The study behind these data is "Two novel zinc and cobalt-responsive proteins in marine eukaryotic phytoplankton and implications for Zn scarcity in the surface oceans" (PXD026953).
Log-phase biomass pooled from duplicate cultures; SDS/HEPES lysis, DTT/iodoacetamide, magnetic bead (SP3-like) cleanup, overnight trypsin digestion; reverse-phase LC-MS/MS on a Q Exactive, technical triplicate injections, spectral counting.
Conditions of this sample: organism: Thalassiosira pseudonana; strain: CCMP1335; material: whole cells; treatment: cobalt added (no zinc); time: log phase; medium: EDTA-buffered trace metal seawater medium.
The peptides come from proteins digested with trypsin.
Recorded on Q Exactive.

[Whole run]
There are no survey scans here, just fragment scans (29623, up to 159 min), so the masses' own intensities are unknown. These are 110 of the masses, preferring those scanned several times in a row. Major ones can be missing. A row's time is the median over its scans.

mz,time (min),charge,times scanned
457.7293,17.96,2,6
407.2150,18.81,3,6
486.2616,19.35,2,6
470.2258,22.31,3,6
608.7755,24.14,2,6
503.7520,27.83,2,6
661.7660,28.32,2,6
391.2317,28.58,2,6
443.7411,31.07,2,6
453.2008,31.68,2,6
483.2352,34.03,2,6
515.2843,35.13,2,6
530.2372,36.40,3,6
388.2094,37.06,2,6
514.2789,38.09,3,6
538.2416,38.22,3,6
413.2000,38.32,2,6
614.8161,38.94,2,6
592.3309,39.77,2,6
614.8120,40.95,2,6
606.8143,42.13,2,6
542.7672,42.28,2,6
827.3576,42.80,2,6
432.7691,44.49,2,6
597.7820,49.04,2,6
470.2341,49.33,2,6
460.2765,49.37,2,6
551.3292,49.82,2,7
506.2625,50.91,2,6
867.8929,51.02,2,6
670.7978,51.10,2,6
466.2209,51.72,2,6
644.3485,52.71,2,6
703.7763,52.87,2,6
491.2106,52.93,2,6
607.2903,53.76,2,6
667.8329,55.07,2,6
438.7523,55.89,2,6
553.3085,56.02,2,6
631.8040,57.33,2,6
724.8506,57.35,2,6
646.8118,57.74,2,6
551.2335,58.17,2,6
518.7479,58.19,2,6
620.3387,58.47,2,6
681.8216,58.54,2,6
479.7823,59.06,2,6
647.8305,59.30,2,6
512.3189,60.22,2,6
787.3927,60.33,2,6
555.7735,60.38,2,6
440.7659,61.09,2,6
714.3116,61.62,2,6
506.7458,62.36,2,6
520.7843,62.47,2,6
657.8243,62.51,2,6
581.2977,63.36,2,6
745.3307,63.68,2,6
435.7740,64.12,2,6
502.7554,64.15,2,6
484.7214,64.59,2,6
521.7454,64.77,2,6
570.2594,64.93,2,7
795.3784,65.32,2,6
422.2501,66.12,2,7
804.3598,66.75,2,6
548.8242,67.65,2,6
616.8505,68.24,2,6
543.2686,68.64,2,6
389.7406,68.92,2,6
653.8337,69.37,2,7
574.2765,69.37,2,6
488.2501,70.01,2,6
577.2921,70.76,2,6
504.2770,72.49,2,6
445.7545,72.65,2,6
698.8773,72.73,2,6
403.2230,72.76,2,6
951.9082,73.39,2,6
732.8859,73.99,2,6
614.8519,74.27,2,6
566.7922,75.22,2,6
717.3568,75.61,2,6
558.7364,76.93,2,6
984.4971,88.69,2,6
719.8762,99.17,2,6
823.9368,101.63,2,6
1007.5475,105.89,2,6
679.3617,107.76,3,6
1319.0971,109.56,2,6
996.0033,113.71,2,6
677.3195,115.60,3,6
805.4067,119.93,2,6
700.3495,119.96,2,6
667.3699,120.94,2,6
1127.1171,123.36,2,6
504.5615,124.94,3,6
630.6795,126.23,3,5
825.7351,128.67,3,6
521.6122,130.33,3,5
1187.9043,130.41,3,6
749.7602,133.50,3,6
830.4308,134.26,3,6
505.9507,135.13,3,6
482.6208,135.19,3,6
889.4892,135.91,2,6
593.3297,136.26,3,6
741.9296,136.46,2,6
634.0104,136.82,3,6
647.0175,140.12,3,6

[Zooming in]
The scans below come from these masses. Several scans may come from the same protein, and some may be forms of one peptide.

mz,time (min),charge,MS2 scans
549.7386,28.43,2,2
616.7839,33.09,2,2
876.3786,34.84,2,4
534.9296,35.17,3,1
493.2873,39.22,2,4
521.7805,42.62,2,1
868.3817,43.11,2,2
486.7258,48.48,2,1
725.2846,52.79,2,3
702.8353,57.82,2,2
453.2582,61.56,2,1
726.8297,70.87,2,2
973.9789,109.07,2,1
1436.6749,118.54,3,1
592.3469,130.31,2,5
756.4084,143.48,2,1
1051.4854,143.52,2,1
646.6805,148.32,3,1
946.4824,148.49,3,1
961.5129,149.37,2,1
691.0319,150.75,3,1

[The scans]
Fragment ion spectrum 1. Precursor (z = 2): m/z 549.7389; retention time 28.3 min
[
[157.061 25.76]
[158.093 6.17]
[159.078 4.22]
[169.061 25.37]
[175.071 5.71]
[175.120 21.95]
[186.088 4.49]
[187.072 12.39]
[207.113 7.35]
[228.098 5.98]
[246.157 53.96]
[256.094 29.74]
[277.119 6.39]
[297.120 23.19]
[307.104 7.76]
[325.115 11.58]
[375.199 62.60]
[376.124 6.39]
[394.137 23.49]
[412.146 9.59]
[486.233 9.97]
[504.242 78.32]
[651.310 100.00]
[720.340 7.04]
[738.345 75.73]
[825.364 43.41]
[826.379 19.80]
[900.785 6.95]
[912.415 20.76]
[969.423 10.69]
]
Fragment assignments:
- 175.120: y_1
- 246.157: y_2
- 375.199: y_3
- 504.242: y_4
- 651.310: y_5
- 738.345: y_6
- 912.415: y_8
- 969.423: y_9
- 187.072: b_2
- 158.093: y_1-NH3
- 486.233: y_4-H2O
- 169.061: b_2-H2O
- 256.094: b_3-H2O
- 159.078: a_2
- 157.061: internal SS-H2O
- 175.071: internal SS
- 277.119: internal FE
Top candidate: EGSSSFEEAR
Confidence: almost certain, 99%

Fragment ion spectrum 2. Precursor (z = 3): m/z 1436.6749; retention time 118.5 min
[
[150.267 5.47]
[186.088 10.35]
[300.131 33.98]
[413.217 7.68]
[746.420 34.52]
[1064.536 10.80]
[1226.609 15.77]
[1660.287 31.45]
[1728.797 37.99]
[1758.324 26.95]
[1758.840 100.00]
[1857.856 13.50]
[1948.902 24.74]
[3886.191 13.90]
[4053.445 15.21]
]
Fragment assignments: none
Top candidate: none found

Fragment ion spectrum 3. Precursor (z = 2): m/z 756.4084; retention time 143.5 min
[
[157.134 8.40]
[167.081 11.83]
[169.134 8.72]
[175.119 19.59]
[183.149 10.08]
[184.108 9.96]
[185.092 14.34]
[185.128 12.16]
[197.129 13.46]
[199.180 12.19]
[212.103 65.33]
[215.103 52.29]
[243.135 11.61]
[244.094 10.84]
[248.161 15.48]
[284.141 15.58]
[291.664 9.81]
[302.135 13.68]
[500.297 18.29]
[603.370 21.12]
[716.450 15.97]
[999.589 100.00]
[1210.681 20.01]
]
Fragment assignments:
- 248.161: y_2
- 603.370: y_5
- 716.450: y_6
- 999.589: y_8
- 500.297: y_8++
- 1210.681: y_10
- 215.103: b_2
- 302.135: b_3
- 167.081: internal SP-H2O
- 184.108: internal PN-CO
- 185.092: internal SP
- 212.103: internal PN
- 243.135: internal IE
- 284.141: internal PW
Top candidate: VDSPNPWIELLTK
Confidence: almost certain, 99%

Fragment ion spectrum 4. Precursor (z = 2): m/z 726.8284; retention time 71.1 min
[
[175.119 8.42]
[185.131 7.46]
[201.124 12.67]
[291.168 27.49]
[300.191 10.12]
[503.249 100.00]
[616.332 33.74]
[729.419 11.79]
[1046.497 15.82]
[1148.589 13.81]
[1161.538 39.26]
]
Fragment assignments:
- 291.168: y_3
- 503.249: y_5
- 616.332: y_6
- 729.419: y_7
- 1046.497: y_10
- 1161.538: y_11
- 201.124: internal SI
Top candidate: GSFDDDSILPDGSK
Confidence: highly likely, 90%

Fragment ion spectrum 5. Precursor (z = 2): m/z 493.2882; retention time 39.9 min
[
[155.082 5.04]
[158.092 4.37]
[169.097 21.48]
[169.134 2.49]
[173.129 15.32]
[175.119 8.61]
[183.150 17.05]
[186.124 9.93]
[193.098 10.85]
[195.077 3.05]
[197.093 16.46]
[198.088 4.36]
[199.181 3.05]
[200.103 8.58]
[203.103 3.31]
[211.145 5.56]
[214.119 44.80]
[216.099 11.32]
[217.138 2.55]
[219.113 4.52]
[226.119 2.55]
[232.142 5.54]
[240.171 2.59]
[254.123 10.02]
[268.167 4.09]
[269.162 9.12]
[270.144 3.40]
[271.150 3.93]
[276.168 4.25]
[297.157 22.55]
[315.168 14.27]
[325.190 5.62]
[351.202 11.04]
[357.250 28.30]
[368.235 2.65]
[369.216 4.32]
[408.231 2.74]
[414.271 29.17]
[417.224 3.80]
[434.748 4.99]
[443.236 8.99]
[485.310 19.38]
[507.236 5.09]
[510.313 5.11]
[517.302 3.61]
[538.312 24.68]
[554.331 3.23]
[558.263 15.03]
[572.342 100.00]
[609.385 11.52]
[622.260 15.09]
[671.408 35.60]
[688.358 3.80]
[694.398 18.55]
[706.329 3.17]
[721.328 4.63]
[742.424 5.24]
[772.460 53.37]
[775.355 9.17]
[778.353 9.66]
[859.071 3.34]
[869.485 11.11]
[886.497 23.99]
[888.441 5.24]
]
Fragment assignments:
- 357.250: y_3
- 414.271: y_4
- 485.310: y_5
- 572.342: y_6
- 671.408: y_7
- 772.460: y_8
- 886.497: y_9
- 214.119: b_2
- 315.168: b_3
- 554.331: y_6-H2O
- 869.485: y_9-NH3
- 434.748: y_9-H2O++
- 197.093: b_2-NH3
- 297.157: b_3-H2O
- 186.124: a_2
- 155.082: internal GP
- 183.150: internal PL-CO
- 198.088: internal NT-H2O
- 211.145: internal PL
- 216.099: internal NT
- 226.119: internal AGP
- 268.167: internal GPL
Top candidate: VNTVSAGPLK
Confidence: almost certain, 99%

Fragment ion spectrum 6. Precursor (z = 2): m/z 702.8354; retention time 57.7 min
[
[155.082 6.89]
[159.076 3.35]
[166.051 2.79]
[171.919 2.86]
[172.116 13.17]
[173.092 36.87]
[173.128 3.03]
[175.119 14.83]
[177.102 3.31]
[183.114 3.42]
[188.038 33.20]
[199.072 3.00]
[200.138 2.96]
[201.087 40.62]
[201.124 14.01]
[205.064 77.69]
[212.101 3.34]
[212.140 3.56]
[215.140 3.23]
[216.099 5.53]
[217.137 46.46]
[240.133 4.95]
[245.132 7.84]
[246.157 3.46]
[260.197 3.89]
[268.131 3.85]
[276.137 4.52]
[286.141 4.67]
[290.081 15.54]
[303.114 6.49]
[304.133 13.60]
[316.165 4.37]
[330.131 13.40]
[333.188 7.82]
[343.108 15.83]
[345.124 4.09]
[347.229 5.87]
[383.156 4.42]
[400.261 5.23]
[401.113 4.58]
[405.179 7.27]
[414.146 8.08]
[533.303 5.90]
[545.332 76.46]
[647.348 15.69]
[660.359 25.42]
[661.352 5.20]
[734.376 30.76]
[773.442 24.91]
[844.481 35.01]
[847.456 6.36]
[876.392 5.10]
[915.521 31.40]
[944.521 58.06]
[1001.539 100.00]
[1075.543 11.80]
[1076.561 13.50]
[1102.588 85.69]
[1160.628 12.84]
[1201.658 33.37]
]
Fragment assignments:
- 260.197: y_2
- 347.229: y_3
- 545.332: y_5
- 660.359: y_6
- 773.442: y_7
- 844.481: y_8
- 915.521: y_9
- 1075.543: y_10
- 201.087: b_2
- 330.131: b_3
- 173.092: a_2
- 268.131: internal PTS-H2O
- 286.141: internal PTS
- 303.114: internal C(cam)AA
Top candidate: AEEC(cam)AALDPTSIK
Confidence: almost certain, 99%

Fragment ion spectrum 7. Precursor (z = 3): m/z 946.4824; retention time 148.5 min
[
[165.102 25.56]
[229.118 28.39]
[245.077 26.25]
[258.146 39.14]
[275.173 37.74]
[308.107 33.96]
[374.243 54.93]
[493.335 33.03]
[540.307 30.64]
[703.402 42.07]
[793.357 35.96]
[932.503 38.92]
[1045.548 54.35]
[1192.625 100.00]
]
Fragment assignments:
- 275.173: y_2
- 374.243: y_3
- 703.402: y_6
- 1045.548: y_9
- 1192.625: y_10
- 308.107: b_2
- 793.357: b_7
- 258.146: y_2-NH3
- 229.118: internal LD
- 245.077: internal DE
- 540.307: internal PITLD
Top candidate: FC(cam)SLGLDPITLDEALFNEVTEVVQK
Confidence: highly likely, 90%

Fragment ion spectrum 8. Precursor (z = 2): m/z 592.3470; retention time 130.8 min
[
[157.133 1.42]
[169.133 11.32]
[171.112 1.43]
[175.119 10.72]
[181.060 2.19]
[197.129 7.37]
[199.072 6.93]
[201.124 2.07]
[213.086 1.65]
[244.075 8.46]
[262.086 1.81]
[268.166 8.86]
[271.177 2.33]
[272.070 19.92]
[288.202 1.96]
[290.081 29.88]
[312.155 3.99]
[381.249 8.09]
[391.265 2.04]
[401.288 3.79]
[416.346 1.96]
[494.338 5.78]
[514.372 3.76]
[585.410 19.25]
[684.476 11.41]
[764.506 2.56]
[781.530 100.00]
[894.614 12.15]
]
Fragment assignments:
- 175.119: y_1
- 288.202: y_2
- 401.288: y_3
- 514.372: y_4
- 585.410: y_5
- 684.476: y_6
- 781.530: y_7
- 391.265: y_7++
- 894.614: y_8
- 290.081: b_2
- 271.177: y_2-NH3
- 764.506: y_7-NH3
- 272.070: b_2-H2O
- 262.086: a_2
- 169.133: internal PV-CO
- 171.112: internal VA
- 197.129: internal PV
- 268.166: internal PVA
- 381.249: internal LPVA
- 494.338: internal PVAII
Top candidate: EC(cam)LPVAIILR
Confidence: almost certain, 99%

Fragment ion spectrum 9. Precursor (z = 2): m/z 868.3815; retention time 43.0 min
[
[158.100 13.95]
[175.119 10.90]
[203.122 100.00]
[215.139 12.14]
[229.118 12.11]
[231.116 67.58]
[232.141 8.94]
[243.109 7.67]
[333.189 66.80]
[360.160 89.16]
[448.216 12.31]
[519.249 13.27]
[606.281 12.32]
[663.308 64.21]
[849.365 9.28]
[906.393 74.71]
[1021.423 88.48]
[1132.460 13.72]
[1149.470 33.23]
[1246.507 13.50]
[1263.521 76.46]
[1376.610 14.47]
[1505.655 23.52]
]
Fragment assignments:
- 175.119: y_1
- 232.141: y_2
- 333.189: y_3
- 448.216: y_4
- 519.249: y_5
- 606.281: y_6
- 663.308: y_7
- 849.365: y_9
- 906.393: y_10
- 1021.423: y_11
- 1149.470: y_12
- 1263.521: y_13
- 1376.610: y_14
- 1505.655: y_15
- 231.116: b_2
- 360.160: b_3
- 1132.460: y_12-NH3
- 203.122: a_2
- 229.118: internal VE
- 243.109: internal NQ
Top candidate: MVELNQDGGEGSADTGR
Confidence: almost certain, 99%

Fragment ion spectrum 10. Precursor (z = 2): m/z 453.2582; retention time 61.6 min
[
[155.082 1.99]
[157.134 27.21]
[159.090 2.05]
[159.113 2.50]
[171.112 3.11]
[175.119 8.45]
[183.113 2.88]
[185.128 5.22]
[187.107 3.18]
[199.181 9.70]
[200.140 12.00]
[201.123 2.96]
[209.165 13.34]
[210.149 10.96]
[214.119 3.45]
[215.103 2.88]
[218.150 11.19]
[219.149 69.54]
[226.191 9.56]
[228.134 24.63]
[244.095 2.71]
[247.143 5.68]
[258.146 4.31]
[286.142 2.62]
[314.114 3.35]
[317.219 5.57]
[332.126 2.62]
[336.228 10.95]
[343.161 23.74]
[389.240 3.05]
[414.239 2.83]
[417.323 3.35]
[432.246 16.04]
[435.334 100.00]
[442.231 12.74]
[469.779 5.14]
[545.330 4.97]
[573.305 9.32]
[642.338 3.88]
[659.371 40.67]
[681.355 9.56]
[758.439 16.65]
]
Fragment assignments:
- 218.150: y_2
- 317.219: y_3
- 432.246: y_4
- 545.330: y_5
- 659.371: y_6
- 758.439: y_7
- 247.143: b_2
- 200.140: y_2-H2O
- 201.123: y_2-NH3
- 414.239: y_4-H2O
- 642.338: y_6-NH3
- 219.149: a_2
- 286.142: internal DVA
- 343.161: internal NLD
- 442.231: internal VNLD
Top candidate: FVNLDVAK
Confidence: almost certain, 99%

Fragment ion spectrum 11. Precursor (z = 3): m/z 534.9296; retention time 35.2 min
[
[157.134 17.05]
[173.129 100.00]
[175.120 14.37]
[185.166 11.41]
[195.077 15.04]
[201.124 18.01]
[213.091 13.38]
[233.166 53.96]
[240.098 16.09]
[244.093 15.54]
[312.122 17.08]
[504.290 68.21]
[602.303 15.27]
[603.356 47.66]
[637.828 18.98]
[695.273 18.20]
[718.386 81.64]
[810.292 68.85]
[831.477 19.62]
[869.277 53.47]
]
Fragment assignments:
- 504.290: y_4
- 603.356: y_5
- 718.386: y_6
- 831.477: y_7
- 602.303: y_10++
- 637.828: y_11++
- 240.098: b_2-H2O
- 312.122: b_3-NH3
- 244.093: internal EN
Top candidate: QEAAENELDVSNRK
Confidence: highly likely, 90%

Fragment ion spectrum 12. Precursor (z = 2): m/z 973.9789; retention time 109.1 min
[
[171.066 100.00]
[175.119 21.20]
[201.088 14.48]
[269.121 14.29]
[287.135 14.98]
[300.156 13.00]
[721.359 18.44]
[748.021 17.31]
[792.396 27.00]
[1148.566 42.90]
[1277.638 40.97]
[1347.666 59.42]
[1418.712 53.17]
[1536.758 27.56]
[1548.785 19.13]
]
Fragment assignments:
- 175.119: y_1
- 721.359: y_6
- 792.396: y_7
- 1148.566: y_10
- 1347.666: y_12
- 1418.712: y_13
- 287.135: b_3
- 269.121: b_3-H2O
- 201.088: internal EA
Top candidate: ASQLEAAQNEIAAFQAER
Confidence: highly likely, 90%

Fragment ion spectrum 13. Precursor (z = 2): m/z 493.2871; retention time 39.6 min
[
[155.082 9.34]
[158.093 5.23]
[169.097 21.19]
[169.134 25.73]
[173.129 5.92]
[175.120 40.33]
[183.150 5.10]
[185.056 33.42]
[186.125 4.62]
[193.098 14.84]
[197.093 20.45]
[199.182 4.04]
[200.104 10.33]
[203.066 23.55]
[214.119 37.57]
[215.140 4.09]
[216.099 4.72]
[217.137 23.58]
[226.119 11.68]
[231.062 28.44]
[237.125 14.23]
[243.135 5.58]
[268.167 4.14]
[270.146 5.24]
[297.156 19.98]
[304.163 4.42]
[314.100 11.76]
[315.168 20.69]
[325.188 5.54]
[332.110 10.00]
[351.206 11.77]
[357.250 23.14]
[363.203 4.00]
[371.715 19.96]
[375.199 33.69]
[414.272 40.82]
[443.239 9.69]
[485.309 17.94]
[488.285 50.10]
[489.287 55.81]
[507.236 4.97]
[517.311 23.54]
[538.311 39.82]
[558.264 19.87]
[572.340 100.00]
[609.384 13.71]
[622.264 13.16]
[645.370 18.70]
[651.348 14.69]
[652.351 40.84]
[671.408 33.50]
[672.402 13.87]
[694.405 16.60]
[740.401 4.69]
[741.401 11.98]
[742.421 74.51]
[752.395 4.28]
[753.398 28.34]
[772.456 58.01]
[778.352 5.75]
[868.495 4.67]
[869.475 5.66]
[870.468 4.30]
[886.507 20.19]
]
The same precursor as scan 5 and at about the same time. Shared peaks include scan 5's b_3, y_3, y_4, y_5, y_6, y_7, y_8 and y_9.
Fragment assignments:
- 357.250: y_3
- 414.272: y_4
- 485.309: y_5
- 572.340: y_6
- 671.408: y_7
- 772.456: y_8
- 886.507: y_9
- 214.119: b_2
- 315.168: b_3
- 868.495: y_9-H2O
- 869.475: y_9-NH3
- 197.093: b_2-NH3
- 297.156: b_3-H2O
- 186.125: a_2
- 216.099: internal SAG
- 226.119: internal AGP
- 268.167: internal GPL
Top candidate: VNTVSAGPLK
Confidence: almost certain, 99%

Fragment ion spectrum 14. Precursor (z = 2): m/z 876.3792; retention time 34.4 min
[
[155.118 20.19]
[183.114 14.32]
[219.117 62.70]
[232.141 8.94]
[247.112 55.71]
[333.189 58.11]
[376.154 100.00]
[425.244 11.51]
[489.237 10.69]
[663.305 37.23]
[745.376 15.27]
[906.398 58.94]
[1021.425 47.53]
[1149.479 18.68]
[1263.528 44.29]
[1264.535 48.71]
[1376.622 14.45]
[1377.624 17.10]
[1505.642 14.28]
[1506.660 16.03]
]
Relative to scan 9, this peptide measures about 16.00 Da heavier. Recurring here: scan 9's y_3, y_7, y_10, y_11, y_12, y_13, y_14 and y_15. Moved by the same mass: that scan's b_2 to 247.112, b_3 to 376.154.
Fragment assignments:
- 232.141: y_2
- 333.189: y_3
- 663.305: y_7
- 906.398: y_10
- 1021.425: y_11
- 1149.479: y_12
- 1263.528: y_13
- 1376.622: y_14
- 1505.642: y_15
- 247.112: b_2
- 376.154: b_3
- 489.237: b_4
- 183.114: b_2-CH4SO
- 425.244: b_4-CH4SO
- 219.117: a_2
- 1264.535: y_13 isotope
- 1377.624: y_14 isotope
Top candidate: M(ox)VELNQDGGEGSADTGR
Confidence: almost certain, 99%

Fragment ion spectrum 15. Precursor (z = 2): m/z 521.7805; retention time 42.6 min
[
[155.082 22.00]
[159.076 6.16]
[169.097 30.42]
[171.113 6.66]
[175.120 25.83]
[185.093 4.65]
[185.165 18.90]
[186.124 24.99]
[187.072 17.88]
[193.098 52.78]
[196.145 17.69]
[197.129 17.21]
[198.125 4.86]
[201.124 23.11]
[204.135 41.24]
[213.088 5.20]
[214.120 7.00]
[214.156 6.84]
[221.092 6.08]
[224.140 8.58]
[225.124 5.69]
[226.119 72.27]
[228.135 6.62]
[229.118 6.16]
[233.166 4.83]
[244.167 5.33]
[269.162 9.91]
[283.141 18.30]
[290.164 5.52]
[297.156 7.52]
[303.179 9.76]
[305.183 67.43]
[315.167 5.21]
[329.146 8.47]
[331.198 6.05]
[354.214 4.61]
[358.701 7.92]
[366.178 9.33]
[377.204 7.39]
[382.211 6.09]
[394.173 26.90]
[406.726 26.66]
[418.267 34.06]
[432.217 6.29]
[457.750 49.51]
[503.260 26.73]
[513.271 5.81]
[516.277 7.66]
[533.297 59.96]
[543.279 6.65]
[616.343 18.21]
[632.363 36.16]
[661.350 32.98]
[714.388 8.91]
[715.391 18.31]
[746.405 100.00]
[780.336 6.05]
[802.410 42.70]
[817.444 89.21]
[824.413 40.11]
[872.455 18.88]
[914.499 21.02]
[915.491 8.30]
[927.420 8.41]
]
Fragment assignments:
- 204.135: y_2
- 305.183: y_3
- 418.267: y_4
- 533.297: y_5
- 632.363: y_6
- 746.405: y_7
- 817.444: y_8
- 914.499: y_9
- 457.750: y_9++
- 226.119: b_3
- 297.156: b_4
- 186.124: y_2-H2O
- 394.173: b_5-NH3
- 198.125: a_3
- 269.162: a_4
- 513.271: precursor-NH3++
- 155.082: internal GP
- 159.076: internal TG
- 169.097: internal PA
- 201.124: internal DL-CO
- 214.120: internal NV
- 229.118: internal DL
- 283.141: internal PAN
- 329.146: internal NVD
- 382.211: internal PANV
Top candidate: AGPANVDLTGK
Confidence: almost certain, 99%

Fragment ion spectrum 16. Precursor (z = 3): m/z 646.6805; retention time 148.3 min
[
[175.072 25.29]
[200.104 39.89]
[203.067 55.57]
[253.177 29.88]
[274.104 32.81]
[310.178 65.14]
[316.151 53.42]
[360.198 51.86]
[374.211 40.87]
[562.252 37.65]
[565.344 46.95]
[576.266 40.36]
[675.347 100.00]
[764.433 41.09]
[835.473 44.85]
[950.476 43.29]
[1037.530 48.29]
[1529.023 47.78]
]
Fragment assignments:
- 310.178: y_2
- 565.344: y_5
- 764.433: y_7
- 835.473: y_8
- 1037.530: y_10
- 203.067: b_2
- 316.151: b_3
- 562.252: b_5
- 675.347: b_6
- 374.211: y_7-NH3++
- 175.072: a_2
- 200.104: internal AQ
- 274.104: internal SDA
- 360.198: internal LVM(ox)
Top candidate: SDLVM(ox)LLISDAAQAALYK
Confidence: almost certain, 99%

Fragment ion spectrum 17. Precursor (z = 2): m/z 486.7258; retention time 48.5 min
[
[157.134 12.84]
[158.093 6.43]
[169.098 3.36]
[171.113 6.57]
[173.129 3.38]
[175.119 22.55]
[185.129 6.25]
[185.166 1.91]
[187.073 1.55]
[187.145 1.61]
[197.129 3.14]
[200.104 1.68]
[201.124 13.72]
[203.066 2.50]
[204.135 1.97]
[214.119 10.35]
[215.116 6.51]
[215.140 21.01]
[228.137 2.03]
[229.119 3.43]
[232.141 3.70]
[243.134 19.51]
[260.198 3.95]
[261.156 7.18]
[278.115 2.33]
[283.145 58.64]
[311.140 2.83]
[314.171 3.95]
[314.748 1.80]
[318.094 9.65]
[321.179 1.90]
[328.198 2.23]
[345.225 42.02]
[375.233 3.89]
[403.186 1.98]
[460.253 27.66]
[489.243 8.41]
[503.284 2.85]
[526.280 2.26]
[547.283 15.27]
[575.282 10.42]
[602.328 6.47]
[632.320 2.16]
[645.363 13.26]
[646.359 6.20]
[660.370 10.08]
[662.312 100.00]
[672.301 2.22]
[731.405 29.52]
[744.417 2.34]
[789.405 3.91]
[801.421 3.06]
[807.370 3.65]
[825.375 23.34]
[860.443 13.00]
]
Fragment assignments:
- 175.119: y_1
- 232.141: y_2
- 345.225: y_3
- 460.253: y_4
- 575.282: y_5
- 662.312: y_6
- 825.375: y_7
- 311.140: b_2
- 158.093: y_1-NH3
- 215.116: y_2-NH3
- 328.198: y_3-NH3
- 807.370: y_7-H2O
- 283.145: a_2
- 171.113: internal LG
- 201.124: internal DL-CO
- 203.066: internal SD
- 229.119: internal DL
- 318.094: internal SDD
Top candidate: FYSDDLGR
Confidence: almost certain, 99%

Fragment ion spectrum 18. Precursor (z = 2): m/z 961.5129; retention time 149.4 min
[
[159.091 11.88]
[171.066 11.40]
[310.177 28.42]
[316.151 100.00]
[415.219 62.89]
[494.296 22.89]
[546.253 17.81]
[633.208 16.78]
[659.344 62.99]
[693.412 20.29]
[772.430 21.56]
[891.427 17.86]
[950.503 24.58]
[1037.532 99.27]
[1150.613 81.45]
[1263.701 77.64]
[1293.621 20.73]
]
Relative to scan 16, the neutral mass is about 16.01 Da lighter. The peaks in common include scan 16's b_3, y_2 and y_10. Moved by the same mass: scan 16's b_6 to 659.344.
Fragment assignments:
- 310.177: y_2
- 494.296: y_4
- 950.503: y_9
- 1037.532: y_10
- 1150.613: y_11
- 1263.701: y_12
- 316.151: b_3
- 415.219: b_4
- 659.344: b_6
- 772.430: b_7
Top candidate: SDLVMLLISDAAQAALYK
Confidence: highly likely, 90%

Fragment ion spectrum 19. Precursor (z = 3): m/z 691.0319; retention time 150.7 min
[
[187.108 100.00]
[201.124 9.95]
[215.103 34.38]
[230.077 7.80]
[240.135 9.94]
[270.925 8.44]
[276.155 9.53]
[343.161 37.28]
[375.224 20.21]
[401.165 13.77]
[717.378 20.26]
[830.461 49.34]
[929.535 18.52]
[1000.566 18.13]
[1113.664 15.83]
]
Fragment assignments:
- 276.155: y_2
- 375.224: y_3
- 717.378: y_6
- 830.461: y_7
- 929.535: y_8
- 1000.566: y_9
- 215.103: b_2
- 401.165: b_4
- 187.108: a_2
- 201.124: internal VT
- 230.077: internal ND
- 343.161: internal LND
Top candidate: DVEGVTEEVLAVLNDIVEK
Confidence: almost certain, 99%

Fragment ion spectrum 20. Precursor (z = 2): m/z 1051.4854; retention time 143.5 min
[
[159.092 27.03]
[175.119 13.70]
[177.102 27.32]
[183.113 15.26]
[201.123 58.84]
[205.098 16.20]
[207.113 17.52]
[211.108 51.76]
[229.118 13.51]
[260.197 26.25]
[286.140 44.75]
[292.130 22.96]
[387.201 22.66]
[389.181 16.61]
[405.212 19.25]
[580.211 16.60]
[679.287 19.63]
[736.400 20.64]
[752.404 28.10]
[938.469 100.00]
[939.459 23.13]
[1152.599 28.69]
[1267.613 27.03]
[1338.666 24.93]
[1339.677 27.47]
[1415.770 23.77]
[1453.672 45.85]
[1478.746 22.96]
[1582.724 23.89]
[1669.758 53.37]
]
Fragment assignments:
- 260.197: y_2
- 752.404: y_6
- 938.469: y_8
- 1152.599: y_10
- 1267.613: y_11
- 1338.666: y_12
- 1453.672: y_13
- 1582.724: y_14
- 1669.758: y_15
- 229.118: b_2
- 286.140: b_3
- 211.108: b_2-H2O
- 201.123: a_2
- 177.102: internal GF-CO
- 205.098: internal GF
- 292.130: internal GFS
- 1339.677: y_12 isotope
Top candidate: EVGFSEDADTLGEMFDVIK
Confidence: almost certain, 99%

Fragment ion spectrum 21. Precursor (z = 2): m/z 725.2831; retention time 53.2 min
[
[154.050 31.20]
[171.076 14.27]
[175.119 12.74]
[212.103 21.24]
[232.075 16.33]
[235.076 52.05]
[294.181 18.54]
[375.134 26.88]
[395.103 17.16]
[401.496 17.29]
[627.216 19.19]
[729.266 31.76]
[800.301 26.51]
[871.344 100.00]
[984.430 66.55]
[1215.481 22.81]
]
Fragment assignments:
- 294.181: y_2
- 729.266: y_5
- 800.301: y_6
- 871.344: y_7
- 984.430: y_8
- 1215.481: y_10
- 235.076: b_2
- 395.103: b_3
- 171.076: b_2-CH4SO
- 232.075: internal C(cam)A
Top candidate: SM(ox)C(cam)AIAAC(cam)C(cam)DFK
Confidence: almost certain, 99%

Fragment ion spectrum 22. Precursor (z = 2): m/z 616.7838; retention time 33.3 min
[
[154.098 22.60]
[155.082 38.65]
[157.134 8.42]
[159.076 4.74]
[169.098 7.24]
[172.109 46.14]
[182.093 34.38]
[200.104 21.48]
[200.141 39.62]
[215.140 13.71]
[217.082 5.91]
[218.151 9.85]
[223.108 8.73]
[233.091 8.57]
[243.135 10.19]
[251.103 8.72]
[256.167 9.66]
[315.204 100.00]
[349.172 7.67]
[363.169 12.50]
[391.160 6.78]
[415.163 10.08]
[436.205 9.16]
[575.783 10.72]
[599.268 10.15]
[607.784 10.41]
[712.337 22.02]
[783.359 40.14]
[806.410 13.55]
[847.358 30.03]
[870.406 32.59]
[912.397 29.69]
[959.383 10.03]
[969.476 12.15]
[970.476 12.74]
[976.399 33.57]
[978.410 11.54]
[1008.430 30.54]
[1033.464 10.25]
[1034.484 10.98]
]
Fragment assignments:
- 218.151: y_2
- 315.204: y_3
- 712.337: y_6
- 870.406: y_8
- 1033.464: y_9
- 200.104: b_2
- 363.169: b_3
- 200.141: y_2-H2O
- 806.410: y_8-CH4SO
- 969.476: y_9-CH4SO
- 182.093: b_2-H2O
- 172.109: a_2
- 607.784: precursor-H2O++
- 159.076: internal SA
- 169.098: internal PA
- 223.108: internal YS-CO
- 233.091: internal YS-H2O
- 251.103: internal YS
- 970.476: y_9-CH4SO isotope
Top candidate: QAYSASYM(ox)PAK
Confidence: almost certain, 99%
Likely also present: AAIETM(ox)YSSDK (2+), giving b_3 256.167, y_3 349.172, y_4 436.205, y_5 599.268, y_7 847.358, y_8 976.399

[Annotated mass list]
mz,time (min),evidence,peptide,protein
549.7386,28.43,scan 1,EGSSSFEEAR,"Ketol-acid reductoisomerase, chloroplastic (B8C486)"
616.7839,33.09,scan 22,QAYSASYM(ox)PAK,"Ketol-acid reductoisomerase, chloroplastic (B8C486)"
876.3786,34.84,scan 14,M(ox)VELNQDGGEGSADTGR,Clathrin light chain (B8LCW8)
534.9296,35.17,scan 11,QEAAENELDVSNRK,SQDB1
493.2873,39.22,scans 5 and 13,VNTVSAGPLK,EAR1
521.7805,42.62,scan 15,AGPANVDLTGK,EAR1
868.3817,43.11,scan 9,MVELNQDGGEGSADTGR,Clathrin light chain (B8LCW8)
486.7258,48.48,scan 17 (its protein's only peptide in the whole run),FYSDDLGR,RK28 (rests on one peptide)
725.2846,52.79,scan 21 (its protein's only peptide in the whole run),SM(ox)C(cam)AIAAC(cam)C(cam)DFK,Uncharacterized protein (B5YLV5) (rests on one peptide)
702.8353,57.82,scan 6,AEEC(cam)AALDPTSIK,SQDB1
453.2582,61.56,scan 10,FVNLDVAK,SQDB1
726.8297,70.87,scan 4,GSFDDDSILPDGSK,EAR1
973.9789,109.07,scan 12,ASQLEAAQNEIAAFQAER,Clathrin light chain (B8LCW8)
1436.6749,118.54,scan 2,no label,-
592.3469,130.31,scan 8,EC(cam)LPVAIILR,RS4
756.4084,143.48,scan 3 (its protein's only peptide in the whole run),VDSPNPWIELLTK,Uncharacterized protein (B8LBU6) (rests on one peptide)
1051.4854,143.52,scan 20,EVGFSEDADTLGEMFDVIK,"Ketol-acid reductoisomerase, chloroplastic (B8C486)"
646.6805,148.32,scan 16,SDLVM(ox)LLISDAAQAALYK,"Ketol-acid reductoisomerase, chloroplastic (B8C486)"
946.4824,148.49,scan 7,FC(cam)SLGLDPITLDEALFNEVTEVVQK,SQDB1
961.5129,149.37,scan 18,SDLVMLLISDAAQAALYK,"Ketol-acid reductoisomerase, chloroplastic (B8C486)"
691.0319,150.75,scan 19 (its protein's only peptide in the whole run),DVEGVTEEVLAVLNDIVEK,Ribosome recycling factor domain-containing protein (B8BTE6) (rests on one peptide)

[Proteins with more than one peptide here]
- Scans 1, 16, 18, 20 and 22: 4 peptides of Ketol-acid reductoisomerase, chloroplastic (THAPSDRAFT_23228, B8C486, Thalassiosira pseudonana). These scans cover residues 113-141, 143-160 and 336-346 of its 536 residues.
- Scans 4, 5, 13 and 15: 3 peptides of Enoyl-reductase [NADH] (EAR1, B8BXA1, Thalassiosira pseudonana). These scans cover residues 2-12, 59-72 and 221-230 of its 312 residues.
- Scans 6, 7, 10 and 11: 4 peptides of Sulfolipid biosynthesis protein (SQDB1, B8C7K5, Thalassiosira pseudonana). These scans cover residues 130-137, 387-425 and 446-458 of its 462 residues.
- Scans 9, 12 and 14: 2 peptides of Clathrin light chain (THAPSDRAFT_10527, B8LCW8, Thalassiosira pseudonana). These scans cover residues 134-151 and 189-205 of its 225 residues.